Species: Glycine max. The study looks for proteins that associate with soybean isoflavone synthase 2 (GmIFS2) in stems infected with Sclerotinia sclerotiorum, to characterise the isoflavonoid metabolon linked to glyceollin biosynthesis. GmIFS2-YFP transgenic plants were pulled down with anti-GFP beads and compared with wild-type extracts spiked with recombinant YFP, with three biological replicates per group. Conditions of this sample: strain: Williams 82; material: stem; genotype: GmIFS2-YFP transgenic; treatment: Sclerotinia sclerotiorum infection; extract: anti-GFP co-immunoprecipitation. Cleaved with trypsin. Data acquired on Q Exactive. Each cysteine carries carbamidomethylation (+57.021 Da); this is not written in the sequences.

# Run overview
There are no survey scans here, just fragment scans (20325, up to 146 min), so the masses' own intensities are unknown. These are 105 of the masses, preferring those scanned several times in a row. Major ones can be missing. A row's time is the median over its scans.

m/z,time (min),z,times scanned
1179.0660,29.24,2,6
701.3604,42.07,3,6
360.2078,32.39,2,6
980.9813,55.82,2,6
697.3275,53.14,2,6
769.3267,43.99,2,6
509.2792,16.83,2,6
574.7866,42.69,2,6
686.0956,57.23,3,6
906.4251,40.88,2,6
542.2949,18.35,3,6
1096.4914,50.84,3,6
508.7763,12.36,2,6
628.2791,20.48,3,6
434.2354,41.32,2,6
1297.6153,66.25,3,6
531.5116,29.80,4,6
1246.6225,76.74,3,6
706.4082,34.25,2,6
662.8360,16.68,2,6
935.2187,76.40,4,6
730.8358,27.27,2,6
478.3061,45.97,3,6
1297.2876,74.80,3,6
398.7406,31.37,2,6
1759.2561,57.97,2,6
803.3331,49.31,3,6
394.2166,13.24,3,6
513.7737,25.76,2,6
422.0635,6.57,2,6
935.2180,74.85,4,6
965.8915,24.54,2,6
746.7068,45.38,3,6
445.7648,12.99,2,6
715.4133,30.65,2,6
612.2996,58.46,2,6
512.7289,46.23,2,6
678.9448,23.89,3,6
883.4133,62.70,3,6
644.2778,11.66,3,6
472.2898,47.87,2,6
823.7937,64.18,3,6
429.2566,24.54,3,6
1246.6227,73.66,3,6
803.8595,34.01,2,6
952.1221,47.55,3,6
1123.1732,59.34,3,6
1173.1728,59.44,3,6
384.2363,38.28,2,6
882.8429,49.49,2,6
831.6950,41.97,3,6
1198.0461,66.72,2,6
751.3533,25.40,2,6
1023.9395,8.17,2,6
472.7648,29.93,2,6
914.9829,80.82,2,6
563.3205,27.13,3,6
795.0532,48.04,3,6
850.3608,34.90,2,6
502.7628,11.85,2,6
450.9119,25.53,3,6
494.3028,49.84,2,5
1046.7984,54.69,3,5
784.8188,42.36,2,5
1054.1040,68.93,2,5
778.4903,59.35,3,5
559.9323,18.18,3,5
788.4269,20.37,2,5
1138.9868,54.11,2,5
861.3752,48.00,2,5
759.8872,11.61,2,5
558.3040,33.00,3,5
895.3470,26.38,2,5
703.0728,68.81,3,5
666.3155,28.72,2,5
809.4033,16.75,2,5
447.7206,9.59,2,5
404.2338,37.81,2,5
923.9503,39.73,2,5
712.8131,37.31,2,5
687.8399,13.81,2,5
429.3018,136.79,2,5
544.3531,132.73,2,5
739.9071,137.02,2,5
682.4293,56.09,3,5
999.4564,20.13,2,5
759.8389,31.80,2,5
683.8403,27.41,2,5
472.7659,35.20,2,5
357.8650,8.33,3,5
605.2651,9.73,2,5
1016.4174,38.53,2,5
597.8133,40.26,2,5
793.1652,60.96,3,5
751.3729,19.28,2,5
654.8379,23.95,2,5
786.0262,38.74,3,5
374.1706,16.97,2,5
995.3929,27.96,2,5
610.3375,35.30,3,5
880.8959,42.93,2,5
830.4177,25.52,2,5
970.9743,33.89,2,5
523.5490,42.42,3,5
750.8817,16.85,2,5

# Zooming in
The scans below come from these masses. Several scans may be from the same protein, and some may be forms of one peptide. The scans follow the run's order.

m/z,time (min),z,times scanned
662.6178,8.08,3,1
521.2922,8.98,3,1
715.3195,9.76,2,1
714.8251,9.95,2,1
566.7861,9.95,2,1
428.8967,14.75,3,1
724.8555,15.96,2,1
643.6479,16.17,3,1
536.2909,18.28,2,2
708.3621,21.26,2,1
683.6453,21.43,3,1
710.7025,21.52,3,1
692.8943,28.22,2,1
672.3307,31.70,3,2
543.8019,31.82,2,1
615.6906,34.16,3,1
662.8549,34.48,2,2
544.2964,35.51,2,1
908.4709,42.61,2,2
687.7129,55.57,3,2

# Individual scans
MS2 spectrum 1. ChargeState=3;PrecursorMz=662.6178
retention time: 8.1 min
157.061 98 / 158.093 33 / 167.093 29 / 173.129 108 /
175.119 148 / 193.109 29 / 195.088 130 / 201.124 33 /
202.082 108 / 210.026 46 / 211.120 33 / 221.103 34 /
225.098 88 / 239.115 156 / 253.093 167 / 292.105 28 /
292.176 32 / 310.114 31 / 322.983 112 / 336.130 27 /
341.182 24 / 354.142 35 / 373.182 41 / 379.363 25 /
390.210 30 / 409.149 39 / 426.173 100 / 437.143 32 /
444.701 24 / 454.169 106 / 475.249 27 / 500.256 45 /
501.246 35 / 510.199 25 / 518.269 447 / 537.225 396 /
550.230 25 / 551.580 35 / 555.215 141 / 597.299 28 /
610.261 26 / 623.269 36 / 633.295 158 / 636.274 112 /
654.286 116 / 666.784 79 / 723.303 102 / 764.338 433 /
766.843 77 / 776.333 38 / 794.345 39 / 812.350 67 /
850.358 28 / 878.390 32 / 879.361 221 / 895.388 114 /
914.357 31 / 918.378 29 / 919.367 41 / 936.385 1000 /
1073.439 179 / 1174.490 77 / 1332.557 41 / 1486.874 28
Peptide candidates: {"SNDHTVSATHGDMDQNTR": "near certain, 99%"}
From: a variant or close relative of RNA helicase (LOC110991261, A0A0R4J4Z2)
Identified fragments:
157.061 98 = none / 158.093 33 = y1-NH3 / 167.093 29 = internal-HG-CO / 173.129 108 = internal-TV-CO /
175.119 148 = y1 / 193.109 29 = none / 195.088 130 = internal-HG / 201.124 33 = internal-TV /
202.082 108 = b2 / 210.026 46 = none / 211.120 33 = internal-HT-CO / 221.103 34 = internal-HT-H2O /
225.098 88 = internal-DH-CO / 239.115 156 = internal-HT / 253.093 167 = internal-DH / 292.105 28 = none /
292.176 32 = none / 310.114 31 = internal-HGD / 322.983 112 = none / 336.130 27 = internal-DHT-H2O /
341.182 24 = none / 354.142 35 = internal-DHT / 373.182 41 = y3-NH3 / 379.363 25 = none /
390.210 30 = y3 / 409.149 39 = none / 426.173 100 = a4 / 437.143 32 = b4-NH3 /
444.701 24 = none / 454.169 106 = b4 / 475.249 27 = none / 500.256 45 = y4-H2O /
501.246 35 = y4-NH3 / 510.199 25 = none / 518.269 447 = y4 / 537.225 396 = y9++ /
550.230 25 = none / 551.580 35 = none / 555.215 141 = b5 / 597.299 28 = none /
610.261 26 = none / 623.269 36 = y11++ / 633.295 158 = y5 / 636.274 112 = b6-H2O /
654.286 116 = b6 / 666.784 79 = y12++ / 723.303 102 = b7-H2O / 764.338 433 = y6 /
766.843 77 = y14++ / 776.333 38 = none / 794.345 39 = b8-H2O / 812.350 67 = b8 /
850.358 28 = none / 878.390 32 = none / 879.361 221 = y7 / 895.388 114 = b9-H2O /
914.357 31 = none / 918.378 29 = y8-H2O / 919.367 41 = y8-NH3 / 936.385 1000 = y8 /
1073.439 179 = y9 / 1174.490 77 = y10 / 1332.557 41 = y12 / 1486.874 28 = none

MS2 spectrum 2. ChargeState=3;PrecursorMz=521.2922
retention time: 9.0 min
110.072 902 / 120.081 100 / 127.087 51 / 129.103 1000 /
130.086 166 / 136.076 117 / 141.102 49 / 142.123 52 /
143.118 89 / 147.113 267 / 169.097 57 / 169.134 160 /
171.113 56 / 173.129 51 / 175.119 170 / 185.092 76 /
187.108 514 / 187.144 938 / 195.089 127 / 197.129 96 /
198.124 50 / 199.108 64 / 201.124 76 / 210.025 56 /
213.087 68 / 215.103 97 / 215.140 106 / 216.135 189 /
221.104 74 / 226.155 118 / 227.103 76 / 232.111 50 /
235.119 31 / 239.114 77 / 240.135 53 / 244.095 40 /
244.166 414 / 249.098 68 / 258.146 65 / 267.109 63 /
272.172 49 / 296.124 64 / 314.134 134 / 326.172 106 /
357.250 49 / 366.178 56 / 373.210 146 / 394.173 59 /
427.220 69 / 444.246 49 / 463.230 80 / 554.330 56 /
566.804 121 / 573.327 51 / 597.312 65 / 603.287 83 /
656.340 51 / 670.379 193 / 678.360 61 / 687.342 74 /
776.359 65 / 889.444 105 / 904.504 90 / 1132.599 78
Peptide candidates: {"TISKPVEHPSELPK": "near certain, 99%"}
From: Glutamine synthetase (LOC100780873, I1MFC4)
Identified fragments:
110.072 902 = H immonium / 120.081 100 = none / 127.087 51 = none / 129.103 1000 = y1-H2O /
130.086 166 = y1-NH3 / 136.076 117 = none / 141.102 49 = none / 142.123 52 = none /
143.118 89 = none / 147.113 267 = y1 / 169.097 57 = none / 169.134 160 = none /
171.113 56 = none / 173.129 51 = none / 175.119 170 = none / 185.092 76 = none /
187.108 514 = none / 187.144 938 = a2 / 195.089 127 = none / 197.129 96 = b2-H2O /
198.124 50 = none / 199.108 64 = none / 201.124 76 = none / 210.025 56 = none /
213.087 68 = none / 215.103 97 = none / 215.140 106 = b2 / 216.135 189 = none /
221.104 74 = none / 226.155 118 = y2-H2O / 227.103 76 = none / 232.111 50 = none /
235.119 31 = none / 239.114 77 = none / 240.135 53 = none / 244.095 40 = none /
244.166 414 = y2 / 249.098 68 = none / 258.146 65 = none / 267.109 63 = none /
272.172 49 = none / 296.124 64 = internal-PSE-H2O / 314.134 134 = internal-PSE / 326.172 106 = internal-PVE /
357.250 49 = y3 / 366.178 56 = internal-VEH / 373.210 146 = none / 394.173 59 = none /
427.220 69 = internal-PSEL / 444.246 49 = none / 463.230 80 = internal-PVEH / 554.330 56 = none /
566.804 121 = y10++ / 573.327 51 = y5 / 597.312 65 = none / 603.287 83 = none /
656.340 51 = none / 670.379 193 = y6 / 678.360 61 = none / 687.342 74 = none /
776.359 65 = none / 889.444 105 = none / 904.504 90 = none / 1132.599 78 = y10

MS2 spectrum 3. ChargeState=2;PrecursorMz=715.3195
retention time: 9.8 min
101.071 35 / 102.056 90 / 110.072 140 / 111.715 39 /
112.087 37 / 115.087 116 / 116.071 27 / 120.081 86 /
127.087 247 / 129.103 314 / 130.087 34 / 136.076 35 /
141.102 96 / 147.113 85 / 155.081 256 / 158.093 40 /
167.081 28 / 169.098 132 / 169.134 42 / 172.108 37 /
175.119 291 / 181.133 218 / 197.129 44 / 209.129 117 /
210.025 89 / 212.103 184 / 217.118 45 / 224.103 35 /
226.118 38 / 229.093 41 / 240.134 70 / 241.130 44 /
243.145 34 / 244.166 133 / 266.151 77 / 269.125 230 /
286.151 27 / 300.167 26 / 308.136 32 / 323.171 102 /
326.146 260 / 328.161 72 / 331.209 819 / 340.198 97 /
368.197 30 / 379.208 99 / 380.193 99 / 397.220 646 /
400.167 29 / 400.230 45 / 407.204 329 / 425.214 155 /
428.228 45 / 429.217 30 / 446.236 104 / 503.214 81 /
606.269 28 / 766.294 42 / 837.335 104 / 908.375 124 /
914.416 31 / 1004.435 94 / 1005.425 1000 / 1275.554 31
Peptide candidates: {"GPGGGVPAACCN[+0.9840]GVR": "near certain, 99%"}
From: Non-specific lipid-transfer protein (LOC100306062, C6SXT1)
Identified fragments:
101.071 35 = none / 102.056 90 = none / 110.072 140 = none / 111.715 39 = none /
112.087 37 = R-NH3 immonium / 115.087 116 = none / 116.071 27 = none / 120.081 86 = none /
127.087 247 = a2 / 129.103 314 = none / 130.087 34 = none / 136.076 35 = none /
141.102 96 = internal-PA-CO / 147.113 85 = none / 155.081 256 = b2 / 158.093 40 = y1-NH3 /
167.081 28 = none / 169.098 132 = internal-PA / 169.134 42 = internal-VP-CO / 172.108 37 = none /
175.119 291 = y1 / 181.133 218 = none / 197.129 44 = internal-VP / 209.129 117 = none /
210.025 89 = none / 212.103 184 = b3 / 217.118 45 = none / 224.103 35 = none /
226.118 38 = none / 229.093 41 = none / 240.134 70 = internal-PAA / 241.130 44 = a4 /
243.145 34 = none / 244.166 133 = none / 266.151 77 = none / 269.125 230 = b4 /
286.151 27 = none / 300.167 26 = none / 308.136 32 = b5-H2O / 323.171 102 = none /
326.146 260 = b5 / 328.161 72 = none / 331.209 819 = y3 / 340.198 97 = none /
368.197 30 = none / 379.208 99 = none / 380.193 99 = none / 397.220 646 = a6 /
400.167 29 = internal-PAAC / 400.230 45 = none / 407.204 329 = b6-H2O / 425.214 155 = b6 /
428.228 45 = y4-H2O / 429.217 30 = none / 446.236 104 = y4 / 503.214 81 = y9++ /
606.269 28 = y5 / 766.294 42 = y6 / 837.335 104 = y7 / 908.375 124 = y8 /
914.416 31 = none / 1004.435 94 = none / 1005.425 1000 = y9 / 1275.554 31 = y13

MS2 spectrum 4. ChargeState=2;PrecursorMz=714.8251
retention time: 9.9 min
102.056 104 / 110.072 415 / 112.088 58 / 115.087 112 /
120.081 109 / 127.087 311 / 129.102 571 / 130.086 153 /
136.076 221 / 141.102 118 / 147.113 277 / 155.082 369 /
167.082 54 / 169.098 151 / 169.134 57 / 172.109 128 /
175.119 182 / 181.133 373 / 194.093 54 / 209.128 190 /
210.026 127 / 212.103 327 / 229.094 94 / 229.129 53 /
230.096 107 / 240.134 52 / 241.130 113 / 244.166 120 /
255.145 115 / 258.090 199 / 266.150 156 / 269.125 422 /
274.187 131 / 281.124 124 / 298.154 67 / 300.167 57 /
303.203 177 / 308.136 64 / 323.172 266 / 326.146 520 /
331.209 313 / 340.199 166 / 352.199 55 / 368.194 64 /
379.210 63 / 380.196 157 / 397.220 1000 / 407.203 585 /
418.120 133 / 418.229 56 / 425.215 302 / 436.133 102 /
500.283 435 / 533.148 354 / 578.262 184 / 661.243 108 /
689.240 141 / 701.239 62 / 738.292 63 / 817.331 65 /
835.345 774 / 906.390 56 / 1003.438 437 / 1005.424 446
Against scan 3, this peptide measures about 0.99 Da lighter. The peaks in common include scan 3's b2, b3, b4, b5, b6, y1 and y3.
Peptide candidates: {"GPGGGVPAACCNGVR": "very likely, 90%"}
From: Non-specific lipid-transfer protein (LOC100306062, C6SXT1)
Identified fragments:
102.056 104 = none / 110.072 415 = none / 112.088 58 = R-NH3 immonium / 115.087 112 = none /
120.081 109 = none / 127.087 311 = a2 / 129.102 571 = none / 130.086 153 = none /
136.076 221 = none / 141.102 118 = none / 147.113 277 = none / 155.082 369 = b2 /
167.082 54 = none / 169.098 151 = none / 169.134 57 = none / 172.109 128 = none /
175.119 182 = y1 / 181.133 373 = none / 194.093 54 = b3-H2O / 209.128 190 = none /
210.026 127 = none / 212.103 327 = b3 / 229.094 94 = none / 229.129 53 = none /
230.096 107 = none / 240.134 52 = internal-PAA / 241.130 113 = a4 / 244.166 120 = none /
255.145 115 = none / 258.090 199 = none / 266.150 156 = none / 269.125 422 = b4 /
274.187 131 = y2 / 281.124 124 = none / 298.154 67 = none / 300.167 57 = none /
303.203 177 = none / 308.136 64 = b5-H2O / 323.172 266 = none / 326.146 520 = b5 /
331.209 313 = y3 / 340.199 166 = none / 352.199 55 = none / 368.194 64 = internal-PGGGV /
379.210 63 = none / 380.196 157 = none / 397.220 1000 = a6 / 407.203 585 = b6-H2O /
418.120 133 = none / 418.229 56 = none / 425.215 302 = b6 / 436.133 102 = none /
500.283 435 = none / 533.148 354 = none / 578.262 184 = none / 661.243 108 = none /
689.240 141 = none / 701.239 62 = none / 738.292 63 = none / 817.331 65 = none /
835.345 774 = none / 906.390 56 = none / 1003.438 437 = none / 1005.424 446 = none

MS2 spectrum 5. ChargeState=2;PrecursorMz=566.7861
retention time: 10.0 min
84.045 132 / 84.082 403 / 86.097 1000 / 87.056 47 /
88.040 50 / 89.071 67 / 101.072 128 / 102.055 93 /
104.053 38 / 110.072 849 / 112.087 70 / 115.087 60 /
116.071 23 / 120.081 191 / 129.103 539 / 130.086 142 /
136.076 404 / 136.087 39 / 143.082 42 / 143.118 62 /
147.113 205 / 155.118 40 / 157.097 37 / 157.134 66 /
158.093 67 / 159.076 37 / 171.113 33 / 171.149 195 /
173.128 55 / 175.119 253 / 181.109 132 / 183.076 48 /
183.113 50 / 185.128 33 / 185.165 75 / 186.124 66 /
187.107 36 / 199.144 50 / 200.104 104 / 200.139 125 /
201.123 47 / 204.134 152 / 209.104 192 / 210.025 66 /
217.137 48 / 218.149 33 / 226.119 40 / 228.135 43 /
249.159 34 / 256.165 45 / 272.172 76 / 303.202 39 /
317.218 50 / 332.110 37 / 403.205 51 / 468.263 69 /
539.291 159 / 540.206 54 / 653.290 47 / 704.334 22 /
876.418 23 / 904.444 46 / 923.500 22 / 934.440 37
Peptide candidates: {"HASDEIYLGK": "near certain, 99%"}
From: Lipoxygenase (LOC100802459, I1KH70)
Identified fragments:
84.045 132 = E-H2O immonium / 84.082 403 = K-NH3 immonium / 86.097 1000 = L/I immonium / 87.056 47 = none /
88.040 50 = D immonium / 89.071 67 = none / 101.072 128 = none / 102.055 93 = E immonium /
104.053 38 = none / 110.072 849 = H immonium / 112.087 70 = none / 115.087 60 = none /
116.071 23 = none / 120.081 191 = none / 129.103 539 = y1-H2O / 130.086 142 = y1-NH3 /
136.076 404 = Y immonium / 136.087 39 = none / 143.082 42 = none / 143.118 62 = internal-LG-CO /
147.113 205 = y1 / 155.118 40 = none / 157.097 37 = none / 157.134 66 = none /
158.093 67 = none / 159.076 37 = internal-AS / 171.113 33 = internal-LG / 171.149 195 = none /
173.128 55 = none / 175.119 253 = none / 181.109 132 = a2 / 183.076 48 = none /
183.113 50 = none / 185.128 33 = none / 185.165 75 = none / 186.124 66 = y2-H2O /
187.107 36 = y2-NH3 / 199.144 50 = none / 200.104 104 = none / 200.139 125 = none /
201.123 47 = none / 204.134 152 = y2 / 209.104 192 = b2 / 210.025 66 = none /
217.137 48 = none / 218.149 33 = none / 226.119 40 = none / 228.135 43 = none /
249.159 34 = none / 256.165 45 = none / 272.172 76 = none / 303.202 39 = none /
317.218 50 = y3 / 332.110 37 = internal-SDE / 403.205 51 = none / 468.263 69 = none /
539.291 159 = none / 540.206 54 = b5 / 653.290 47 = b6 / 704.334 22 = none /
876.418 23 = none / 904.444 46 = none / 923.500 22 = none / 934.440 37 = none

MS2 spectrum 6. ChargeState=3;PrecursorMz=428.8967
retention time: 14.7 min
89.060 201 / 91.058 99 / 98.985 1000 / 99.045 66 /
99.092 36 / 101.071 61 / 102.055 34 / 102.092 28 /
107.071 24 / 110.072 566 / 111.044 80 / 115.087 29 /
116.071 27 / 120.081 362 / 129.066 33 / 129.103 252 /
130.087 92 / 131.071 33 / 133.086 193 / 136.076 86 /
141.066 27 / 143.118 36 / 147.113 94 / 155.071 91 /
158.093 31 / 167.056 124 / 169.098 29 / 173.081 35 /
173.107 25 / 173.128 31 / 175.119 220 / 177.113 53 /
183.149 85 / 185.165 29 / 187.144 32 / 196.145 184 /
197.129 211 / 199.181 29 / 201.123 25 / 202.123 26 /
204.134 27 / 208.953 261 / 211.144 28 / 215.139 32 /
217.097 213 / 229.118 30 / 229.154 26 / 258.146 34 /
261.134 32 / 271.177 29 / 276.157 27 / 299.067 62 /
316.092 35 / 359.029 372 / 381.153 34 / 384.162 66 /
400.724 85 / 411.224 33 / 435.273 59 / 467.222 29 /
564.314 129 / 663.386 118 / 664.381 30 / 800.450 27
Peptide candidates: {"QLDGAHVEFLR": "near certain, 99%"}
From: Phospho-2-dehydro-3-deoxyheptonate aldolase (LOC100797019, I1JGU8)
Identified fragments:
89.060 201 = none / 91.058 99 = none / 98.985 1000 = none / 99.045 66 = none /
99.092 36 = none / 101.071 61 = a1 / 102.055 34 = E immonium / 102.092 28 = none /
107.071 24 = none / 110.072 566 = H immonium / 111.044 80 = none / 115.087 29 = none /
116.071 27 = none / 120.081 362 = F immonium / 129.066 33 = none / 129.103 252 = none /
130.087 92 = none / 131.071 33 = none / 133.086 193 = none / 136.076 86 = none /
141.066 27 = none / 143.118 36 = none / 147.113 94 = none / 155.071 91 = none /
158.093 31 = y1-NH3 / 167.056 124 = none / 169.098 29 = none / 173.081 35 = none /
173.107 25 = none / 173.128 31 = none / 175.119 220 = y1 / 177.113 53 = none /
183.149 85 = none / 185.165 29 = none / 187.144 32 = none / 196.145 184 = none /
197.129 211 = none / 199.181 29 = none / 201.123 25 = none / 202.123 26 = none /
204.134 27 = none / 208.953 261 = none / 211.144 28 = none / 215.139 32 = none /
217.097 213 = none / 229.118 30 = none / 229.154 26 = none / 258.146 34 = none /
261.134 32 = none / 271.177 29 = y2-NH3 / 276.157 27 = none / 299.067 62 = none /
316.092 35 = none / 359.029 372 = none / 381.153 34 = internal-DGAH / 384.162 66 = none /
400.724 85 = y6++ / 411.224 33 = none / 435.273 59 = y3 / 467.222 29 = b5-H2O /
564.314 129 = y4 / 663.386 118 = y5 / 664.381 30 = none / 800.450 27 = y6

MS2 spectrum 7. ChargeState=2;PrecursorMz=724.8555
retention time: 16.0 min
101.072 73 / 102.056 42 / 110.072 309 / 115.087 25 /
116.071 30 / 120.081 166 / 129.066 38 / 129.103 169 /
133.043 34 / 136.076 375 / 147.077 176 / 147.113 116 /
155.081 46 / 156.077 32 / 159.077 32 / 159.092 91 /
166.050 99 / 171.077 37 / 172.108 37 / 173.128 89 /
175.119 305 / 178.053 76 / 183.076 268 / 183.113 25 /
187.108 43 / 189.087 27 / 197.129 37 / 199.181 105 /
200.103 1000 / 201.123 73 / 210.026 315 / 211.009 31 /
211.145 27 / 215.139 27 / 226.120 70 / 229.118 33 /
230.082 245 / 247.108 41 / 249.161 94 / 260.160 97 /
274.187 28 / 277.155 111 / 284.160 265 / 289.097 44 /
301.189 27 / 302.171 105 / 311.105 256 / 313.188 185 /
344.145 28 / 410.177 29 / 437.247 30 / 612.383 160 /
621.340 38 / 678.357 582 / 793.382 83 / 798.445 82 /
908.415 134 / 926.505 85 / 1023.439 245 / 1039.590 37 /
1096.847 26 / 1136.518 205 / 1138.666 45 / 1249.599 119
Peptide candidates: {"AQLLDDDGPSYVR": "near certain, 99%"}
From: V-type proton ATPase subunit H (GLYMA_02G059800, A0A0R0KZD7)
Identified fragments:
101.072 73 = Q immonium / 102.056 42 = none / 110.072 309 = none / 115.087 25 = none /
116.071 30 = none / 120.081 166 = none / 129.066 38 = none / 129.103 169 = none /
133.043 34 = none / 136.076 375 = Y immonium / 147.077 176 = none / 147.113 116 = none /
155.081 46 = internal-GP / 156.077 32 = none / 159.077 32 = none / 159.092 91 = none /
166.050 99 = none / 171.077 37 = none / 172.108 37 = a2 / 173.128 89 = none /
175.119 305 = y1 / 178.053 76 = none / 183.076 268 = b2-NH3 / 183.113 25 = none /
187.108 43 = none / 189.087 27 = none / 197.129 37 = none / 199.181 105 = none /
200.103 1000 = b2 / 201.123 73 = internal-LD-CO / 210.026 315 = none / 211.009 31 = none /
211.145 27 = none / 215.139 27 = none / 226.120 70 = none / 229.118 33 = internal-LD /
230.082 245 = none / 247.108 41 = none / 249.161 94 = none / 260.160 97 = none /
274.187 28 = y2 / 277.155 111 = none / 284.160 265 = none / 289.097 44 = none /
301.189 27 = none / 302.171 105 = none / 311.105 256 = none / 313.188 185 = b3 /
344.145 28 = internal-LDD / 410.177 29 = none / 437.247 30 = y3 / 612.383 160 = none /
621.340 38 = y5 / 678.357 582 = y6 / 793.382 83 = y7 / 798.445 82 = none /
908.415 134 = y8 / 926.505 85 = none / 1023.439 245 = y9 / 1039.590 37 = none /
1096.847 26 = none / 1136.518 205 = y10 / 1138.666 45 = none / 1249.599 119 = y11

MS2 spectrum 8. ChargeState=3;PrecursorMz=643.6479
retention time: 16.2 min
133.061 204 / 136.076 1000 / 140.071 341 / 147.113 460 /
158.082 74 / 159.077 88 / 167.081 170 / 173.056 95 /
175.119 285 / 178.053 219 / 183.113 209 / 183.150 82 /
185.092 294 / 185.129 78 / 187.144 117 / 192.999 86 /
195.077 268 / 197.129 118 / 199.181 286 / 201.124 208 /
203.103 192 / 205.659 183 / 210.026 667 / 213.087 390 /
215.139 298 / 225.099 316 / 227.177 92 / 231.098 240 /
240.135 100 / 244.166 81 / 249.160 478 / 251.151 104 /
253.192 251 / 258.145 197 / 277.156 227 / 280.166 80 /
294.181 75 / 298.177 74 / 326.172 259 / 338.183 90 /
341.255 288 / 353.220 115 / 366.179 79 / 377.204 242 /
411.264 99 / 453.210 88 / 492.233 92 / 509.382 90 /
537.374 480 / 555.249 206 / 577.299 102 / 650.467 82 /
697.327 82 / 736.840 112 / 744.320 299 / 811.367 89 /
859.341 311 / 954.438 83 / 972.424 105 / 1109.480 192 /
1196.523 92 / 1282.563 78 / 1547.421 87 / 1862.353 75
Peptide candidates: {"ETLIYLSHLDHDDTEK": "near certain, 99%"}
From: Importin N-terminal domain-containing protein (LOC100813443, K7LSJ2)
Identified fragments:
133.061 204 = none / 136.076 1000 = Y immonium / 140.071 341 = none / 147.113 460 = y1 /
158.082 74 = none / 159.077 88 = none / 167.081 170 = none / 173.056 95 = none /
175.119 285 = none / 178.053 219 = none / 183.113 209 = none / 183.150 82 = none /
185.092 294 = none / 185.129 78 = none / 187.144 117 = none / 192.999 86 = none /
195.077 268 = none / 197.129 118 = none / 199.181 286 = none / 201.124 208 = none /
203.103 192 = a2 / 205.659 183 = none / 210.026 667 = none / 213.087 390 = b2-H2O /
215.139 298 = none / 225.099 316 = none / 227.177 92 = none / 231.098 240 = b2 /
240.135 100 = none / 244.166 81 = none / 249.160 478 = none / 251.151 104 = none /
253.192 251 = none / 258.145 197 = y2-H2O / 277.156 227 = none / 280.166 80 = none /
294.181 75 = none / 298.177 74 = none / 326.172 259 = b3-H2O / 338.183 90 = internal-LSH /
341.255 288 = none / 353.220 115 = none / 366.179 79 = internal-HLD / 377.204 242 = y3 /
411.264 99 = none / 453.210 88 = internal-SHLD / 492.233 92 = y4 / 509.382 90 = none /
537.374 480 = none / 555.249 206 = y9++ / 577.299 102 = none / 650.467 82 = none /
697.327 82 = none / 736.840 112 = y12++ / 744.320 299 = y6 / 811.367 89 = none /
859.341 311 = y7 / 954.438 83 = none / 972.424 105 = y8 / 1109.480 192 = y9 /
1196.523 92 = y10 / 1282.563 78 = none / 1547.421 87 = none / 1862.353 75 = none

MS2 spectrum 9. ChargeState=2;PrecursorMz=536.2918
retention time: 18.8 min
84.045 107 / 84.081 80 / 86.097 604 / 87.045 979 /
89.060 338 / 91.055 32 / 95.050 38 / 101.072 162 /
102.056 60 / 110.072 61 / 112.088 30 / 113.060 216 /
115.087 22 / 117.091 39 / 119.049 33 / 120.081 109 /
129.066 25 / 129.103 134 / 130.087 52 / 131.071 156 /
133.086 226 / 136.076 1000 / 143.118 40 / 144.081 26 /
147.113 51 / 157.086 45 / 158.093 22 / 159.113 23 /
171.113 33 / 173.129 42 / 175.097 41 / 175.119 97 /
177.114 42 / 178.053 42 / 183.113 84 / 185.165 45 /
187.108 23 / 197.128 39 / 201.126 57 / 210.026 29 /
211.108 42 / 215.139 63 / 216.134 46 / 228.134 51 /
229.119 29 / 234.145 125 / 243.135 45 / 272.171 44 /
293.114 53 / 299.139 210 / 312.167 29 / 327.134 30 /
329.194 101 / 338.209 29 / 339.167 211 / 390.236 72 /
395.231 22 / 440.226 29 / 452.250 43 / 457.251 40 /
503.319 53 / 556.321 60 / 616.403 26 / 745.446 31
Peptide candidates: {"YYEILGVSK": "near certain, 99%"}
From: Seed maturation protein PM37 (PM37, Q9SWB5)
Identified fragments:
84.045 107 = E-H2O immonium / 84.081 80 = K-NH3 immonium / 86.097 604 = L/I immonium / 87.045 979 = none /
89.060 338 = none / 91.055 32 = none / 95.050 38 = none / 101.072 162 = none /
102.056 60 = E immonium / 110.072 61 = none / 112.088 30 = none / 113.060 216 = none /
115.087 22 = none / 117.091 39 = none / 119.049 33 = none / 120.081 109 = none /
129.066 25 = none / 129.103 134 = y1-H2O / 130.087 52 = y1-NH3 / 131.071 156 = none /
133.086 226 = none / 136.076 1000 = Y immonium / 143.118 40 = none / 144.081 26 = none /
147.113 51 = y1 / 157.086 45 = none / 158.093 22 = none / 159.113 23 = none /
171.113 33 = none / 173.129 42 = none / 175.097 41 = none / 175.119 97 = none /
177.114 42 = none / 178.053 42 = none / 183.113 84 = none / 185.165 45 = none /
187.108 23 = y4-NH3++ / 197.128 39 = none / 201.126 57 = none / 210.026 29 = none /
211.108 42 = none / 215.139 63 = none / 216.134 46 = y2-H2O / 228.134 51 = none /
229.119 29 = none / 234.145 125 = y2 / 243.135 45 = none / 272.171 44 = none /
293.114 53 = none / 299.139 210 = a2 / 312.167 29 = none / 327.134 30 = b2 /
329.194 101 = none / 338.209 29 = none / 339.167 211 = none / 390.236 72 = y4 /
395.231 22 = none / 440.226 29 = none / 452.250 43 = none / 457.251 40 = none /
503.319 53 = y5 / 556.321 60 = none / 616.403 26 = y6 / 745.446 31 = y7

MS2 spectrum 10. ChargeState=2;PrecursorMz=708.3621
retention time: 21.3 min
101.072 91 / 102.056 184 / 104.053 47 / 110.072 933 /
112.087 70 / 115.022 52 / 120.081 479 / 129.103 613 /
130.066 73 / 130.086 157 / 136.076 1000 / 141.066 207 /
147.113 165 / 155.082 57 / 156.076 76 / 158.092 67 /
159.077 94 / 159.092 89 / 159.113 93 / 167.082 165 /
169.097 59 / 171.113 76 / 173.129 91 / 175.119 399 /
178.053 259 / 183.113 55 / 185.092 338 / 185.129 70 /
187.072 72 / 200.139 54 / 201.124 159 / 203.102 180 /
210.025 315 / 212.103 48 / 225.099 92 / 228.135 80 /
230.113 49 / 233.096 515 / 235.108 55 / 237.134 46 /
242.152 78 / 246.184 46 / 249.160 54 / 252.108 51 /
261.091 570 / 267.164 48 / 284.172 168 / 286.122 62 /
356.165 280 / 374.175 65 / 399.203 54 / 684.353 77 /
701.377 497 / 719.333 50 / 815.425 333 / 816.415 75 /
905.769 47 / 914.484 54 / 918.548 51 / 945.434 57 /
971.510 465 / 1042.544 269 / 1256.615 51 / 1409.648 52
Peptide candidates: {"EMLAGVNPGMIQR": "near certain, 99%"}
From: Lipoxygenase (LOC100802459, I1KH70)
Identified fragments:
101.072 91 = Q immonium / 102.056 184 = a1 / 104.053 47 = M immonium / 110.072 933 = none /
112.087 70 = R-NH3 immonium / 115.022 52 = none / 120.081 479 = none / 129.103 613 = none /
130.066 73 = none / 130.086 157 = none / 136.076 1000 = none / 141.066 207 = none /
147.113 165 = none / 155.082 57 = none / 156.076 76 = none / 158.092 67 = y1-NH3 /
159.077 94 = none / 159.092 89 = none / 159.113 93 = none / 167.082 165 = none /
169.097 59 = none / 171.113 76 = none / 173.129 91 = none / 175.119 399 = y1 /
178.053 259 = none / 183.113 55 = none / 185.092 338 = none / 185.129 70 = none /
187.072 72 = none / 200.139 54 = none / 201.124 159 = none / 203.102 180 = none /
210.025 315 = none / 212.103 48 = none / 225.099 92 = none / 228.135 80 = internal-AGV /
230.113 49 = none / 233.096 515 = a2 / 235.108 55 = none / 237.134 46 = none /
242.152 78 = internal-LAG / 246.184 46 = none / 249.160 54 = none / 252.108 51 = none /
261.091 570 = b2 / 267.164 48 = none / 284.172 168 = none / 286.122 62 = internal-PGM /
356.165 280 = b3-H2O / 374.175 65 = b3 / 399.203 54 = none / 684.353 77 = y6-NH3 /
701.377 497 = y6 / 719.333 50 = none / 815.425 333 = y7 / 816.415 75 = none /
905.769 47 = none / 914.484 54 = y8 / 918.548 51 = none / 945.434 57 = none /
971.510 465 = y9 / 1042.544 269 = y10 / 1256.615 51 = none / 1409.648 52 = none

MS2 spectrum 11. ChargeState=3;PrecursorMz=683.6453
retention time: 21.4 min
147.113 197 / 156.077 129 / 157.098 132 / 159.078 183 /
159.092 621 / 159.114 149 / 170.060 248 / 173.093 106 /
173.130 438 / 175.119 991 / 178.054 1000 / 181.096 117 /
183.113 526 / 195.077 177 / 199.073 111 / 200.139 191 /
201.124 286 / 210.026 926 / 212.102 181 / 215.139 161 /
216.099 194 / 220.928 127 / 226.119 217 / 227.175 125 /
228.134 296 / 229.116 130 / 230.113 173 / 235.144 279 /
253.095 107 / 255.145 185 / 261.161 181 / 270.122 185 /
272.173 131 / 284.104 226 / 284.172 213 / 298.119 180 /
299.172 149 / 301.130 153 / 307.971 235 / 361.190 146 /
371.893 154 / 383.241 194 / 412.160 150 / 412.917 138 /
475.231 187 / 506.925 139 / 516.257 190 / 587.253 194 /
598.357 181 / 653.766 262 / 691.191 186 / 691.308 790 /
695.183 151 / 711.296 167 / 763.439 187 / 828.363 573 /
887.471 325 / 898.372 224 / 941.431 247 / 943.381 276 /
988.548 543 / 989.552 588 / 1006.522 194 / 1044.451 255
Peptide candidates: {"VTQWNLDFTDHSEQGDR at M+1": "near certain, 99%"}
From: Phospho-2-dehydro-3-deoxyheptonate aldolase (LOC100797019, I1JGU8)
Identified fragments:
147.113 197 = none / 156.077 129 = none / 157.098 132 = none / 159.078 183 = none /
159.092 621 = W immonium / 159.114 149 = none / 170.060 248 = none / 173.093 106 = none /
173.130 438 = a2 / 175.119 991 = y1 / 178.054 1000 = none / 181.096 117 = none /
183.113 526 = b2-H2O / 195.077 177 = none / 199.073 111 = none / 200.139 191 = none /
201.124 286 = b2 / 210.026 926 = none / 212.102 181 = none / 215.139 161 = none /
216.099 194 = none / 220.928 127 = none / 226.119 217 = none / 227.175 125 = none /
228.134 296 = none / 229.116 130 = none / 230.113 173 = none / 235.144 279 = none /
253.095 107 = none / 255.145 185 = none / 261.161 181 = none / 270.122 185 = none /
272.173 131 = none / 284.104 226 = none / 284.172 213 = none / 298.119 180 = none /
299.172 149 = none / 301.130 153 = none / 307.971 235 = none / 361.190 146 = none /
371.893 154 = none / 383.241 194 = none / 412.160 150 = none / 412.917 138 = none /
475.231 187 = y4 / 506.925 139 = none / 516.257 190 = none / 587.253 194 = y5-NH3 /
598.357 181 = none / 653.766 262 = y11++ / 691.191 186 = none / 691.308 790 = y6 /
695.183 151 = none / 711.296 167 = none / 763.439 187 = none / 828.363 573 = y7 /
887.471 325 = none / 898.372 224 = none / 941.431 247 = none / 943.381 276 = y8 /
988.548 543 = none / 989.552 588 = none / 1006.522 194 = none / 1044.451 255 = y9

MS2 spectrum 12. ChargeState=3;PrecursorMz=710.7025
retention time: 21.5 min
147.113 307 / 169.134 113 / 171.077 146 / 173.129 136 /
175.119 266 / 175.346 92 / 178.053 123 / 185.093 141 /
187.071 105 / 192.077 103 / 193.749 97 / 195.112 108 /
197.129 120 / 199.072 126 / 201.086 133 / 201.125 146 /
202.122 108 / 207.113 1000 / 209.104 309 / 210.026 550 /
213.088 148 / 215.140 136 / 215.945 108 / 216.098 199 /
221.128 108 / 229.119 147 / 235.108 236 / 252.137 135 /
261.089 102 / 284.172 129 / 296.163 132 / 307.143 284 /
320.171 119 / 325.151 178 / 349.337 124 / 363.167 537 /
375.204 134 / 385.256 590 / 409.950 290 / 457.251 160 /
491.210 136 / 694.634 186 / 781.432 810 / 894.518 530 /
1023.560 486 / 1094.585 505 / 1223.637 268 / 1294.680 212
Peptide candidates: {"AYQLASTTAEAELASTHPIR": "near certain, 99%"}
From: 14-3-3-like protein C (GF14C, Q96452)
Identified fragments:
147.113 307 = none / 169.134 113 = none / 171.077 146 = none / 173.129 136 = none /
175.119 266 = y1 / 175.346 92 = none / 178.053 123 = none / 185.093 141 = none /
187.071 105 = none / 192.077 103 = none / 193.749 97 = none / 195.112 108 = none /
197.129 120 = none / 199.072 126 = none / 201.086 133 = internal-AE / 201.125 146 = none /
202.122 108 = none / 207.113 1000 = a2 / 209.104 309 = none / 210.026 550 = none /
213.088 148 = none / 215.140 136 = none / 215.945 108 = none / 216.098 199 = none /
221.128 108 = none / 229.119 147 = none / 235.108 236 = b2 / 252.137 135 = none /
261.089 102 = none / 284.172 129 = none / 296.163 132 = none / 307.143 284 = none /
320.171 119 = none / 325.151 178 = none / 349.337 124 = none / 363.167 537 = b3 /
375.204 134 = none / 385.256 590 = y3 / 409.950 290 = none / 457.251 160 = none /
491.210 136 = none / 694.634 186 = none / 781.432 810 = y7 / 894.518 530 = y8 /
1023.560 486 = y9 / 1094.585 505 = none / 1223.637 268 = y11 / 1294.680 212 = y12

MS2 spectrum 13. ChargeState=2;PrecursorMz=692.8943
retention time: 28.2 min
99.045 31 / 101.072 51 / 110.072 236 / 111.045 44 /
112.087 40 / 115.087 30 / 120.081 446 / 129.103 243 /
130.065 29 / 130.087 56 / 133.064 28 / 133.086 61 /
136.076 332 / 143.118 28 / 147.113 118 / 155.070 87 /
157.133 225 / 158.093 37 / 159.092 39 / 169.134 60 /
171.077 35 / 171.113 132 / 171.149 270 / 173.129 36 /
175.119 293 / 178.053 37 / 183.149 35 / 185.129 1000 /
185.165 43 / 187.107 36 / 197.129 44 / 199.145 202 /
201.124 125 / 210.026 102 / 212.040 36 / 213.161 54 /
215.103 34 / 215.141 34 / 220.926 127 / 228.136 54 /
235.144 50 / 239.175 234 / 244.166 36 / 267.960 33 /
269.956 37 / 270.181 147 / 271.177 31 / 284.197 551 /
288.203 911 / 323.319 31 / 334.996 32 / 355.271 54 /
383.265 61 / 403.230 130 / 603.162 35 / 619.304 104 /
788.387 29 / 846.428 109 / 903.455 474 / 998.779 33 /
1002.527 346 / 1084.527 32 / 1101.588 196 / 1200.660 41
Peptide candidates: {"IAVVVGNITDDIR": "near certain, 99%"}
From: Large ribosomal subunit protein uL15/eL18 domain-containing protein (LOC100500164, C6T0R5)
Identified fragments:
99.045 31 = none / 101.072 51 = none / 110.072 236 = none / 111.045 44 = none /
112.087 40 = R-NH3 immonium / 115.087 30 = none / 120.081 446 = none / 129.103 243 = none /
130.065 29 = none / 130.087 56 = none / 133.064 28 = none / 133.086 61 = none /
136.076 332 = none / 143.118 28 = internal-AV-CO / 147.113 118 = none / 155.070 87 = none /
157.133 225 = a2 / 158.093 37 = y1-NH3 / 159.092 39 = none / 169.134 60 = none /
171.077 35 = none / 171.113 132 = internal-AV / 171.149 270 = internal-VV-CO / 173.129 36 = none /
175.119 293 = y1 / 178.053 37 = none / 183.149 35 = none / 185.129 1000 = b2 /
185.165 43 = none / 187.107 36 = none / 197.129 44 = internal-IT-H2O / 199.145 202 = internal-VV /
201.124 125 = none / 210.026 102 = none / 212.040 36 = none / 213.161 54 = none /
215.103 34 = none / 215.141 34 = internal-IT / 220.926 127 = none / 228.136 54 = internal-NI /
235.144 50 = none / 239.175 234 = none / 244.166 36 = none / 267.960 33 = none /
269.956 37 = none / 270.181 147 = internal-AVV / 271.177 31 = y2-NH3 / 284.197 551 = b3 /
288.203 911 = y2 / 323.319 31 = none / 334.996 32 = none / 355.271 54 = a4 /
383.265 61 = b4 / 403.230 130 = y3 / 603.162 35 = none / 619.304 104 = y5 /
788.387 29 = none / 846.428 109 = y7 / 903.455 474 = y8 / 998.779 33 = none /
1002.527 346 = y9 / 1084.527 32 = none / 1101.588 196 = y10 / 1200.660 41 = y11

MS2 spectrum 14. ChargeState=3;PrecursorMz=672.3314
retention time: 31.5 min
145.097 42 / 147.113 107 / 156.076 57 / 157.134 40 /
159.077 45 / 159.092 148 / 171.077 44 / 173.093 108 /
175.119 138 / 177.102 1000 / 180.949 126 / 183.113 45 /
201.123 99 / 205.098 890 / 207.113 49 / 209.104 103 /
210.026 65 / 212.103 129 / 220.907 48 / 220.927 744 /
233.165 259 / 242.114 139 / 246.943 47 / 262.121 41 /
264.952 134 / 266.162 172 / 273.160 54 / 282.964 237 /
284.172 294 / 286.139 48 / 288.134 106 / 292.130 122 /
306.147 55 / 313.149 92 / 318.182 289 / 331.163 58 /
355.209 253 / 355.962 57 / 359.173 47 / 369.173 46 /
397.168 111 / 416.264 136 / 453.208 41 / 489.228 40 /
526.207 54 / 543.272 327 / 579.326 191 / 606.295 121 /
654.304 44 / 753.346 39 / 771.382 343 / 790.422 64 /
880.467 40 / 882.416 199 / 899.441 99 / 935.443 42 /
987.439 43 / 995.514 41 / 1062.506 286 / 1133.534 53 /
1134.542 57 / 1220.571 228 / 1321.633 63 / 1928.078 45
Peptide candidates: {"GFLFGTATSAYQVEGMAHK": "near certain, 99%"}
From: Beta-glucosidase (LOC100814740, I1KJ35)
Identified fragments:
145.097 42 = internal-TA-CO / 147.113 107 = y1 / 156.076 57 = none / 157.134 40 = none /
159.077 45 = internal-GT / 159.092 148 = none / 171.077 44 = none / 173.093 108 = internal-TA /
175.119 138 = none / 177.102 1000 = a2 / 180.949 126 = none / 183.113 45 = none /
201.123 99 = none / 205.098 890 = b2 / 207.113 49 = none / 209.104 103 = internal-AH /
210.026 65 = none / 212.103 129 = none / 220.907 48 = none / 220.927 744 = none /
233.165 259 = none / 242.114 139 = none / 246.943 47 = none / 262.121 41 = none /
264.952 134 = none / 266.162 172 = y2-H2O / 273.160 54 = none / 282.964 237 = none /
284.172 294 = y2 / 286.139 48 = internal-VEG / 288.134 106 = internal-FGT-H2O / 292.130 122 = internal-YQ /
306.147 55 = internal-FGT / 313.149 92 = none / 318.182 289 = b3 / 331.163 58 = internal-GTAT /
355.209 253 = y3 / 355.962 57 = none / 359.173 47 = none / 369.173 46 = none /
397.168 111 = internal-GMAH / 416.264 136 = none / 453.208 41 = none / 489.228 40 = none /
526.207 54 = none / 543.272 327 = y5 / 579.326 191 = none / 606.295 121 = none /
654.304 44 = y6-H2O / 753.346 39 = none / 771.382 343 = y7 / 790.422 64 = none /
880.467 40 = none / 882.416 199 = y8-NH3 / 899.441 99 = y8 / 935.443 42 = none /
987.439 43 = none / 995.514 41 = none / 1062.506 286 = y9 / 1133.534 53 = y10 /
1134.542 57 = y10 13C / 1220.571 228 = y11 / 1321.633 63 = y12 / 1928.078 45 = none

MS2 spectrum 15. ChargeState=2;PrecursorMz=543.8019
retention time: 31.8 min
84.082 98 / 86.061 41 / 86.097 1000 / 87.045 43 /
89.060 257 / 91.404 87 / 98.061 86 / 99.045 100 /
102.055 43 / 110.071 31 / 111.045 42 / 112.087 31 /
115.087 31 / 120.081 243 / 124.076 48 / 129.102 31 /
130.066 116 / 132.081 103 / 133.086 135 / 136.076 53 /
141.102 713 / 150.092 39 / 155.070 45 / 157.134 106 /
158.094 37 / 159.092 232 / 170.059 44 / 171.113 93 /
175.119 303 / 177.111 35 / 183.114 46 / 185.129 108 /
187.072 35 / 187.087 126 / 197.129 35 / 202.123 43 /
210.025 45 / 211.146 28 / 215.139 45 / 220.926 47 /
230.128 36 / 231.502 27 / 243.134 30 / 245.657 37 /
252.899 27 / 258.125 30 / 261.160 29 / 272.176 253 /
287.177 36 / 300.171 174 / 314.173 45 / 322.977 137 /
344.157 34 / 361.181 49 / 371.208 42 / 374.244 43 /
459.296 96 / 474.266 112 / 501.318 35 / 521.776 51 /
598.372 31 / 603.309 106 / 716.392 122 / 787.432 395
Peptide candidates: {"LWALEIGER": "near certain, 99%"}
From: Uncharacterized protein (LOC100798079, I1L4J2)
Identified fragments:
84.082 98 = none / 86.061 41 = none / 86.097 1000 = L/I immonium / 87.045 43 = none /
89.060 257 = none / 91.404 87 = none / 98.061 86 = none / 99.045 100 = none /
102.055 43 = E immonium / 110.071 31 = none / 111.045 42 = none / 112.087 31 = R-NH3 immonium /
115.087 31 = none / 120.081 243 = none / 124.076 48 = none / 129.102 31 = none /
130.066 116 = none / 132.081 103 = none / 133.086 135 = none / 136.076 53 = none /
141.102 713 = none / 150.092 39 = none / 155.070 45 = none / 157.134 106 = internal-AL-CO /
158.094 37 = y1-NH3 / 159.092 232 = W immonium / 170.059 44 = none / 171.113 93 = internal-IG /
175.119 303 = y1 / 177.111 35 = none / 183.114 46 = none / 185.129 108 = internal-AL /
187.072 35 = internal-GE / 187.087 126 = none / 197.129 35 = none / 202.123 43 = none /
210.025 45 = none / 211.146 28 = none / 215.139 45 = internal-LE-CO / 220.926 47 = none /
230.128 36 = internal-WA-CO / 231.502 27 = none / 243.134 30 = internal-LE / 245.657 37 = none /
252.899 27 = none / 258.125 30 = internal-WA / 261.160 29 = none / 272.176 253 = a2 /
287.177 36 = none / 300.171 174 = b2 / 314.173 45 = internal-ALE / 322.977 137 = none /
344.157 34 = y3-NH3 / 361.181 49 = y3 / 371.208 42 = b3 / 374.244 43 = none /
459.296 96 = none / 474.266 112 = y4 / 501.318 35 = none / 521.776 51 = none /
598.372 31 = none / 603.309 106 = y5 / 716.392 122 = y6 / 787.432 395 = y7

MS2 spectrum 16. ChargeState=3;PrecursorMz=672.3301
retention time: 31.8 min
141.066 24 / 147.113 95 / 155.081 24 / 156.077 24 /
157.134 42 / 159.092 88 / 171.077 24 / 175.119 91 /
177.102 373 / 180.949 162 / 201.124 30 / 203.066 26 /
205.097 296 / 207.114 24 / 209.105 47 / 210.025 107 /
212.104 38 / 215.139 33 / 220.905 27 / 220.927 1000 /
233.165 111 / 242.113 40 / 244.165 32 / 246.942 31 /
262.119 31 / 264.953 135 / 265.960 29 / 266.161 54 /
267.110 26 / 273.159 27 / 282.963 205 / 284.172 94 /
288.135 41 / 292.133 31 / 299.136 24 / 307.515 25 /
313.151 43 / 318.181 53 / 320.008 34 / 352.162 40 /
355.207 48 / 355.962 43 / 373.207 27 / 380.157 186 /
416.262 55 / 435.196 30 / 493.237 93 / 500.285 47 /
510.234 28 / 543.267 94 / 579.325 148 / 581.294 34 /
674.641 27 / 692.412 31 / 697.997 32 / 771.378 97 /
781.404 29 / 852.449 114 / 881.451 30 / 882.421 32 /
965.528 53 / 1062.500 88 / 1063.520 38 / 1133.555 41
Same precursor as scan 14 and at about the same time. Shared peaks include scan 14's b3, y1, y2, y3, y5, y7, y9 and y10.
Peptide candidates: {"GFLFGTATSAYQVEGMAHK": "near certain, 99%"}
From: Beta-glucosidase (LOC100814740, I1KJ35)
Identified fragments:
141.066 24 = none / 147.113 95 = y1 / 155.081 24 = none / 156.077 24 = none /
157.134 42 = none / 159.092 88 = none / 171.077 24 = none / 175.119 91 = none /
177.102 373 = a2 / 180.949 162 = none / 201.124 30 = none / 203.066 26 = none /
205.097 296 = b2 / 207.114 24 = none / 209.105 47 = none / 210.025 107 = none /
212.104 38 = none / 215.139 33 = none / 220.905 27 = none / 220.927 1000 = none /
233.165 111 = none / 242.113 40 = none / 244.165 32 = none / 246.942 31 = none /
262.119 31 = none / 264.953 135 = none / 265.960 29 = none / 266.161 54 = y2-H2O /
267.110 26 = none / 273.159 27 = none / 282.963 205 = none / 284.172 94 = y2 /
288.135 41 = none / 292.133 31 = none / 299.136 24 = none / 307.515 25 = none /
313.151 43 = none / 318.181 53 = b3 / 320.008 34 = none / 352.162 40 = none /
355.207 48 = y3 / 355.962 43 = none / 373.207 27 = none / 380.157 186 = none /
416.262 55 = none / 435.196 30 = none / 493.237 93 = none / 500.285 47 = none /
510.234 28 = none / 543.267 94 = y5 / 579.325 148 = none / 581.294 34 = none /
674.641 27 = none / 692.412 31 = none / 697.997 32 = none / 771.378 97 = y7 /
781.404 29 = none / 852.449 114 = none / 881.451 30 = none / 882.421 32 = b9 /
965.528 53 = none / 1062.500 88 = y9 / 1063.520 38 = none / 1133.555 41 = y10

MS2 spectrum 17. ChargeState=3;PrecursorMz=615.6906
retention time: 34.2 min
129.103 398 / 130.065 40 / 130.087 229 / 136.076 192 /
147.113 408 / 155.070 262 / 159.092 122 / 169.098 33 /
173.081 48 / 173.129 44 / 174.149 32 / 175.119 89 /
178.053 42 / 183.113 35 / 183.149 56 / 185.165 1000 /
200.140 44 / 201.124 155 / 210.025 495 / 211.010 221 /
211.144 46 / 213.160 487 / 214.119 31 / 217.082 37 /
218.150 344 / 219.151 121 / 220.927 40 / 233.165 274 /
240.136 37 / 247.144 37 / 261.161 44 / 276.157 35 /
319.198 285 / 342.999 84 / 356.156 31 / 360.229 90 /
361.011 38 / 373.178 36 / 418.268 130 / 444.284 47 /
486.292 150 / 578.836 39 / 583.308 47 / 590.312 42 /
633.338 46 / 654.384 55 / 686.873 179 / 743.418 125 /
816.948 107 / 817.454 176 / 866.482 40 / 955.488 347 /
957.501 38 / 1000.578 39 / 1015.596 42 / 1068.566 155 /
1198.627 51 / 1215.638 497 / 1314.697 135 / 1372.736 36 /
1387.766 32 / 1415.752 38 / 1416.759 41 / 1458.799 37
Peptide candidates: {"IVFLSERPLSLGDVTAK": "near certain, 99%"}
From: Acid phosphatase (LOC100795218, I1KV09)
Identified fragments:
129.103 398 = y1-H2O / 130.065 40 = none / 130.087 229 = y1-NH3 / 136.076 192 = none /
147.113 408 = y1 / 155.070 262 = none / 159.092 122 = none / 169.098 33 = none /
173.081 48 = none / 173.129 44 = none / 174.149 32 = none / 175.119 89 = none /
178.053 42 = none / 183.113 35 = none / 183.149 56 = internal-PL-CO / 185.165 1000 = a2 /
200.140 44 = y2-H2O / 201.124 155 = y2-NH3 / 210.025 495 = none / 211.010 221 = none /
211.144 46 = internal-PL / 213.160 487 = b2 / 214.119 31 = none / 217.082 37 = internal-SE /
218.150 344 = y2 / 219.151 121 = internal-VF-CO / 220.927 40 = none / 233.165 274 = internal-FL-CO /
240.136 37 = none / 247.144 37 = internal-VF / 261.161 44 = internal-FL / 276.157 35 = none /
319.198 285 = y3 / 342.999 84 = none / 356.156 31 = none / 360.229 90 = b3 /
361.011 38 = none / 373.178 36 = none / 418.268 130 = y4 / 444.284 47 = none /
486.292 150 = none / 578.836 39 = y11++ / 583.308 47 = internal-PLSLGD / 590.312 42 = y6 /
633.338 46 = none / 654.384 55 = none / 686.873 179 = y13++ / 743.418 125 = y14++ /
816.948 107 = y15++ / 817.454 176 = y15++ 13C / 866.482 40 = y16++ / 955.488 347 = none /
957.501 38 = none / 1000.578 39 = y10 / 1015.596 42 = none / 1068.566 155 = none /
1198.627 51 = none / 1215.638 497 = none / 1314.697 135 = none / 1372.736 36 = y13 /
1387.766 32 = none / 1415.752 38 = none / 1416.759 41 = none / 1458.799 37 = none

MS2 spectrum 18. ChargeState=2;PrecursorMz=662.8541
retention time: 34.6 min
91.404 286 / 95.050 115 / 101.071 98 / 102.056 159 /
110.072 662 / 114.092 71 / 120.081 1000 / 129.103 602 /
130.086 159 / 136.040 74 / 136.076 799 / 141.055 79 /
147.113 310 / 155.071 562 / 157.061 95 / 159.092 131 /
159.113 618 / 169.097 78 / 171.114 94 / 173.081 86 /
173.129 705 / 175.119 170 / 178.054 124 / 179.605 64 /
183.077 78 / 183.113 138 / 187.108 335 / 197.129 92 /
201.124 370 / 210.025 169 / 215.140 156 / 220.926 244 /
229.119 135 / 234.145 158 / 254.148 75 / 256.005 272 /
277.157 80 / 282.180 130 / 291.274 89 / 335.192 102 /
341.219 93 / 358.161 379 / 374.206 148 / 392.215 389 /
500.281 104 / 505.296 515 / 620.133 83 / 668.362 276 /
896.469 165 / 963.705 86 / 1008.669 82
Peptide candidates: {"VSLEDLYLGTSK": "near certain, 99%"}
From: Seed maturation protein PM37 (PM37, Q9SWB5)
Identified fragments:
91.404 286 = none / 95.050 115 = none / 101.071 98 = none / 102.056 159 = E immonium /
110.072 662 = none / 114.092 71 = none / 120.081 1000 = none / 129.103 602 = y1-H2O /
130.086 159 = y1-NH3 / 136.040 74 = none / 136.076 799 = Y immonium / 141.055 79 = none /
147.113 310 = y1 / 155.071 562 = none / 157.061 95 = none / 159.092 131 = none /
159.113 618 = a2 / 169.097 78 = b2-H2O / 171.114 94 = none / 173.081 86 = none /
173.129 705 = none / 175.119 170 = none / 178.054 124 = none / 179.605 64 = none /
183.077 78 = none / 183.113 138 = none / 187.108 335 = b2 / 197.129 92 = none /
201.124 370 = none / 210.025 169 = none / 215.140 156 = none / 220.926 244 = none /
229.119 135 = none / 234.145 158 = y2 / 254.148 75 = none / 256.005 272 = none /
277.157 80 = none / 282.180 130 = b3-H2O / 291.274 89 = none / 335.192 102 = y3 /
341.219 93 = none / 358.161 379 = internal-LED / 374.206 148 = y4-H2O / 392.215 389 = y4 /
500.281 104 = none / 505.296 515 = y5 / 620.133 83 = none / 668.362 276 = y6 /
896.469 165 = y8 / 963.705 86 = none / 1008.669 82 = none

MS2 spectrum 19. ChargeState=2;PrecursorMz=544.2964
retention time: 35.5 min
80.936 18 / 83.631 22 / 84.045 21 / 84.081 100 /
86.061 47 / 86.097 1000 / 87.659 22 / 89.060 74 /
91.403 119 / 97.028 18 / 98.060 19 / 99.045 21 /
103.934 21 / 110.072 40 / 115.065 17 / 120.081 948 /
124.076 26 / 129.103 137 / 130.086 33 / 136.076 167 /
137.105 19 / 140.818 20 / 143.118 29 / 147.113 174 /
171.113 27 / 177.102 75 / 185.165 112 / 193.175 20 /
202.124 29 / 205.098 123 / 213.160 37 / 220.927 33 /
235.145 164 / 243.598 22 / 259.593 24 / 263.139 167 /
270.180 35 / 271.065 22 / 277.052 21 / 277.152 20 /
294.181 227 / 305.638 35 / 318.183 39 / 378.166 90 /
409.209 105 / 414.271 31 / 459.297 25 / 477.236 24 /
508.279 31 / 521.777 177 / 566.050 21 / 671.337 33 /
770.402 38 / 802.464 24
Peptide candidates: {"FGIVYVDFK": "near certain, 99%"}
From: Beta-glucosidase (LOC100814740, I1KJ35)
Identified fragments:
80.936 18 = none / 83.631 22 = none / 84.045 21 = none / 84.081 100 = K-NH3 immonium /
86.061 47 = none / 86.097 1000 = L/I immonium / 87.659 22 = none / 89.060 74 = none /
91.403 119 = none / 97.028 18 = none / 98.060 19 = none / 99.045 21 = none /
103.934 21 = none / 110.072 40 = none / 115.065 17 = none / 120.081 948 = F immonium /
124.076 26 = none / 129.103 137 = y1-H2O / 130.086 33 = y1-NH3 / 136.076 167 = Y immonium /
137.105 19 = none / 140.818 20 = none / 143.118 29 = internal-GI-CO / 147.113 174 = y1 /
171.113 27 = internal-GI / 177.102 75 = a2 / 185.165 112 = internal-IV-CO / 193.175 20 = none /
202.124 29 = none / 205.098 123 = b2 / 213.160 37 = internal-IV / 220.927 33 = none /
235.145 164 = internal-VY-CO / 243.598 22 = none / 259.593 24 = none / 263.139 167 = internal-VY /
270.180 35 = internal-GIV / 271.065 22 = none / 277.052 21 = none / 277.152 20 = y2-NH3 /
294.181 227 = y2 / 305.638 35 = none / 318.183 39 = b3 / 378.166 90 = internal-YVD /
409.209 105 = y3 / 414.271 31 = none / 459.297 25 = none / 477.236 24 = internal-VYVD /
508.279 31 = y4 / 521.777 177 = none / 566.050 21 = none / 671.337 33 = y5 /
770.402 38 = y6 / 802.464 24 = none

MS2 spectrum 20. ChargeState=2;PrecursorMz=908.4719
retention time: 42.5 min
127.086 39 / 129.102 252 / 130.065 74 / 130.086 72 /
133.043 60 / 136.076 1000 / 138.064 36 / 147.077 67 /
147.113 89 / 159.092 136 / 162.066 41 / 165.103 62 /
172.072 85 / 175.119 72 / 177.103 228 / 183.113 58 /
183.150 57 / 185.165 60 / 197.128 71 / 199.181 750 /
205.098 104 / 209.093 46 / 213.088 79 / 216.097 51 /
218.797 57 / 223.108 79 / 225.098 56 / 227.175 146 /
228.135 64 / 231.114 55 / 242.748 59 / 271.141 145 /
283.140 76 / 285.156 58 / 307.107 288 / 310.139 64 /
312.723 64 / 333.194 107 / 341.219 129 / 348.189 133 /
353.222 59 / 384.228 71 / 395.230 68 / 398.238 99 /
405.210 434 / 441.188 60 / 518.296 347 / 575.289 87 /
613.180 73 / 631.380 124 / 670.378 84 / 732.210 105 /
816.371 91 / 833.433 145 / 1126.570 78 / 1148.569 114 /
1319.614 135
Peptide candidates: {"IIGNVGDQWSDLLGSNK": "near certain, 98%"}
From: Acid phosphatase (LOC100795218, I1KV09)
Identified fragments:
127.086 39 = none / 129.102 252 = y1-H2O / 130.065 74 = none / 130.086 72 = y1-NH3 /
133.043 60 = none / 136.076 1000 = none / 138.064 36 = none / 147.077 67 = none /
147.113 89 = y1 / 159.092 136 = W immonium / 162.066 41 = none / 165.103 62 = none /
172.072 85 = none / 175.119 72 = none / 177.103 228 = none / 183.113 58 = none /
183.150 57 = none / 185.165 60 = none / 197.128 71 = none / 199.181 750 = a2 /
205.098 104 = none / 209.093 46 = none / 213.088 79 = none / 216.097 51 = none /
218.797 57 = none / 223.108 79 = none / 225.098 56 = none / 227.175 146 = b2 /
228.135 64 = none / 231.114 55 = none / 242.748 59 = none / 271.141 145 = internal-GNV /
283.140 76 = none / 285.156 58 = internal-IGN / 307.107 288 = none / 310.139 64 = none /
312.723 64 = none / 333.194 107 = none / 341.219 129 = none / 348.189 133 = y3 /
353.222 59 = none / 384.228 71 = internal-IGNV / 395.230 68 = none / 398.238 99 = b4 /
405.210 434 = y4 / 441.188 60 = none / 518.296 347 = y5 / 575.289 87 = none /
613.180 73 = none / 631.380 124 = y6 / 670.378 84 = none / 732.210 105 = none /
816.371 91 = none / 833.433 145 = y8 / 1126.570 78 = none / 1148.569 114 = none /
1319.614 135 = y12

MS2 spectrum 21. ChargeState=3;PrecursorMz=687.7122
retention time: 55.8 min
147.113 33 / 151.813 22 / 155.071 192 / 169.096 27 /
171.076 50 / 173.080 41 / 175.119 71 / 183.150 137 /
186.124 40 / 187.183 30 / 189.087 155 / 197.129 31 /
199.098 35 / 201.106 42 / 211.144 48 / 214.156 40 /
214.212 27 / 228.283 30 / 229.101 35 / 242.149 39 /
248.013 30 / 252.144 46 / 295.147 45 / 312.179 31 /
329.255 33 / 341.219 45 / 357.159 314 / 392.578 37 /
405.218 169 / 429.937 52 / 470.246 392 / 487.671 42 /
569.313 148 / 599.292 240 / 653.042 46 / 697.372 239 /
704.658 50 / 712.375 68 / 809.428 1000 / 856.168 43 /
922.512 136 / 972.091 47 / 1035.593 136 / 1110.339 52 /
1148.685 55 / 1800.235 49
Peptide candidates: {"SEPMQLVQLIIPIESAHR": "near certain, 99%"}
From: V-type proton ATPase subunit a (LOC100783125, I1LJ94)
Identified fragments:
147.113 33 = none / 151.813 22 = none / 155.071 192 = none / 169.096 27 = none /
171.076 50 = none / 173.080 41 = none / 175.119 71 = y1 / 183.150 137 = internal-IP-CO /
186.124 40 = none / 187.183 30 = none / 189.087 155 = a2 / 197.129 31 = none /
199.098 35 = none / 201.106 42 = internal-PM-CO / 211.144 48 = internal-IP / 214.156 40 = internal-QL-CO /
214.212 27 = none / 228.283 30 = none / 229.101 35 = internal-PM / 242.149 39 = internal-QL /
248.013 30 = none / 252.144 46 = none / 295.147 45 = none / 312.179 31 = y2 /
329.255 33 = none / 341.219 45 = internal-QLV / 357.159 314 = internal-PMQ / 392.578 37 = none /
405.218 169 = y7++ / 429.937 52 = none / 470.246 392 = y4 / 487.671 42 = none /
569.313 148 = internal-PMQLV / 599.292 240 = y5 / 653.042 46 = none / 697.372 239 = internal-PMQLVQ /
704.658 50 = none / 712.375 68 = y6 / 809.428 1000 = y7 / 856.168 43 = none /
922.512 136 = y8 / 972.091 47 = none / 1035.593 136 = y9 / 1110.339 52 = none /
1148.685 55 = y10 / 1800.235 49 = none

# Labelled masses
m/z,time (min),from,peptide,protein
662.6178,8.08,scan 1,SNDHTVSATHGDMDQNTR,a variant or close relative of RNA helicase (A0A0R4J4Z2)
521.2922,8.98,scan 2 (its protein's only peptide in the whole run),TISKPVEHPSELPK,Glutamine synthetase (I1MFC4) (rests on one peptide)
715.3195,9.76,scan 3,GPGGGVPAACCN[+0.9840]GVR,Non-specific lipid-transfer protein (C6SXT1)
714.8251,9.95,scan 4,GPGGGVPAACCNGVR,Non-specific lipid-transfer protein (C6SXT1)
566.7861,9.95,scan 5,HASDEIYLGK,Lipoxygenase (I1KH70)
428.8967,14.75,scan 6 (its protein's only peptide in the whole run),QLDGAHVEFLR,Phospho-2-dehydro-3-deoxyheptonate aldolase (I1JGU8) (rests on one peptide)
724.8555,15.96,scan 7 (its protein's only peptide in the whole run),AQLLDDDGPSYVR,V-type proton ATPase subunit H (A0A0R0KZD7) (rests on one peptide)
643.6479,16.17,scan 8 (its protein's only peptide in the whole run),ETLIYLSHLDHDDTEK,Importin N-terminal domain-containing protein (K7LSJ2) (rests on one peptide)
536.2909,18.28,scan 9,YYEILGVSK,PM37
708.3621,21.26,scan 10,EMLAGVNPGMIQR,Lipoxygenase (I1KH70)
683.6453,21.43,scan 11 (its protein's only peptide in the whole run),VTQWNLDFTDHSEQGDR at M+1,Phospho-2-dehydro-3-deoxyheptonate aldolase (I1JGU8) (rests on one peptide)
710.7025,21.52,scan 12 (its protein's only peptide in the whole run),AYQLASTTAEAELASTHPIR,GF14C (rests on one peptide)
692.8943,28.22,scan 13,IAVVVGNITDDIR,Large ribosomal subunit protein uL15/eL18 domain-containing protein (C6T0R5)
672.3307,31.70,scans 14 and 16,GFLFGTATSAYQVEGMAHK,Beta-glucosidase (I1KJ35)
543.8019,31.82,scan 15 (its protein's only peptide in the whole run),LWALEIGER,Uncharacterized protein (I1L4J2) (rests on one peptide)
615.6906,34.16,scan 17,IVFLSERPLSLGDVTAK,Acid phosphatase (I1KV09)
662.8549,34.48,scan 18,VSLEDLYLGTSK,PM37
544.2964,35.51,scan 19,FGIVYVDFK,Beta-glucosidase (I1KJ35)
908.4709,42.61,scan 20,IIGNVGDQWSDLLGSNK,Acid phosphatase (I1KV09)
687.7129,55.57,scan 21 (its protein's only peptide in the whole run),SEPMQLVQLIIPIESAHR,V-type proton ATPase subunit a (I1LJ94) (rests on one peptide)

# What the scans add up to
- Scans 5 and 10: 2 peptides of Lipoxygenase (LOC100802459, I1KH70). These scans cover residues 375-387 and 787-796 of its 868 residues.
- Scans 6 and 11: 2 peptides of Phospho-2-dehydro-3-deoxyheptonate aldolase (LOC100797019, I1JGU8). These scans cover residues 253-269 and 342-352 of its 532 residues.
- Scans 9 and 18: 2 peptides of Seed maturation protein PM37 (PM37, Q9SWB5). These scans cover residues 14-22 and 127-138 of its 417 residues.
- Scans 14, 16 and 19: 2 peptides of Beta-glucosidase (LOC100814740, I1KJ35). These scans cover residues 51-69 and 485-493 of its 515 residues.
- Scans 17 and 20: 2 peptides of Acid phosphatase (LOC100795218, I1KV09). These scans cover residues 177-193 and 237-253 of its 267 residues.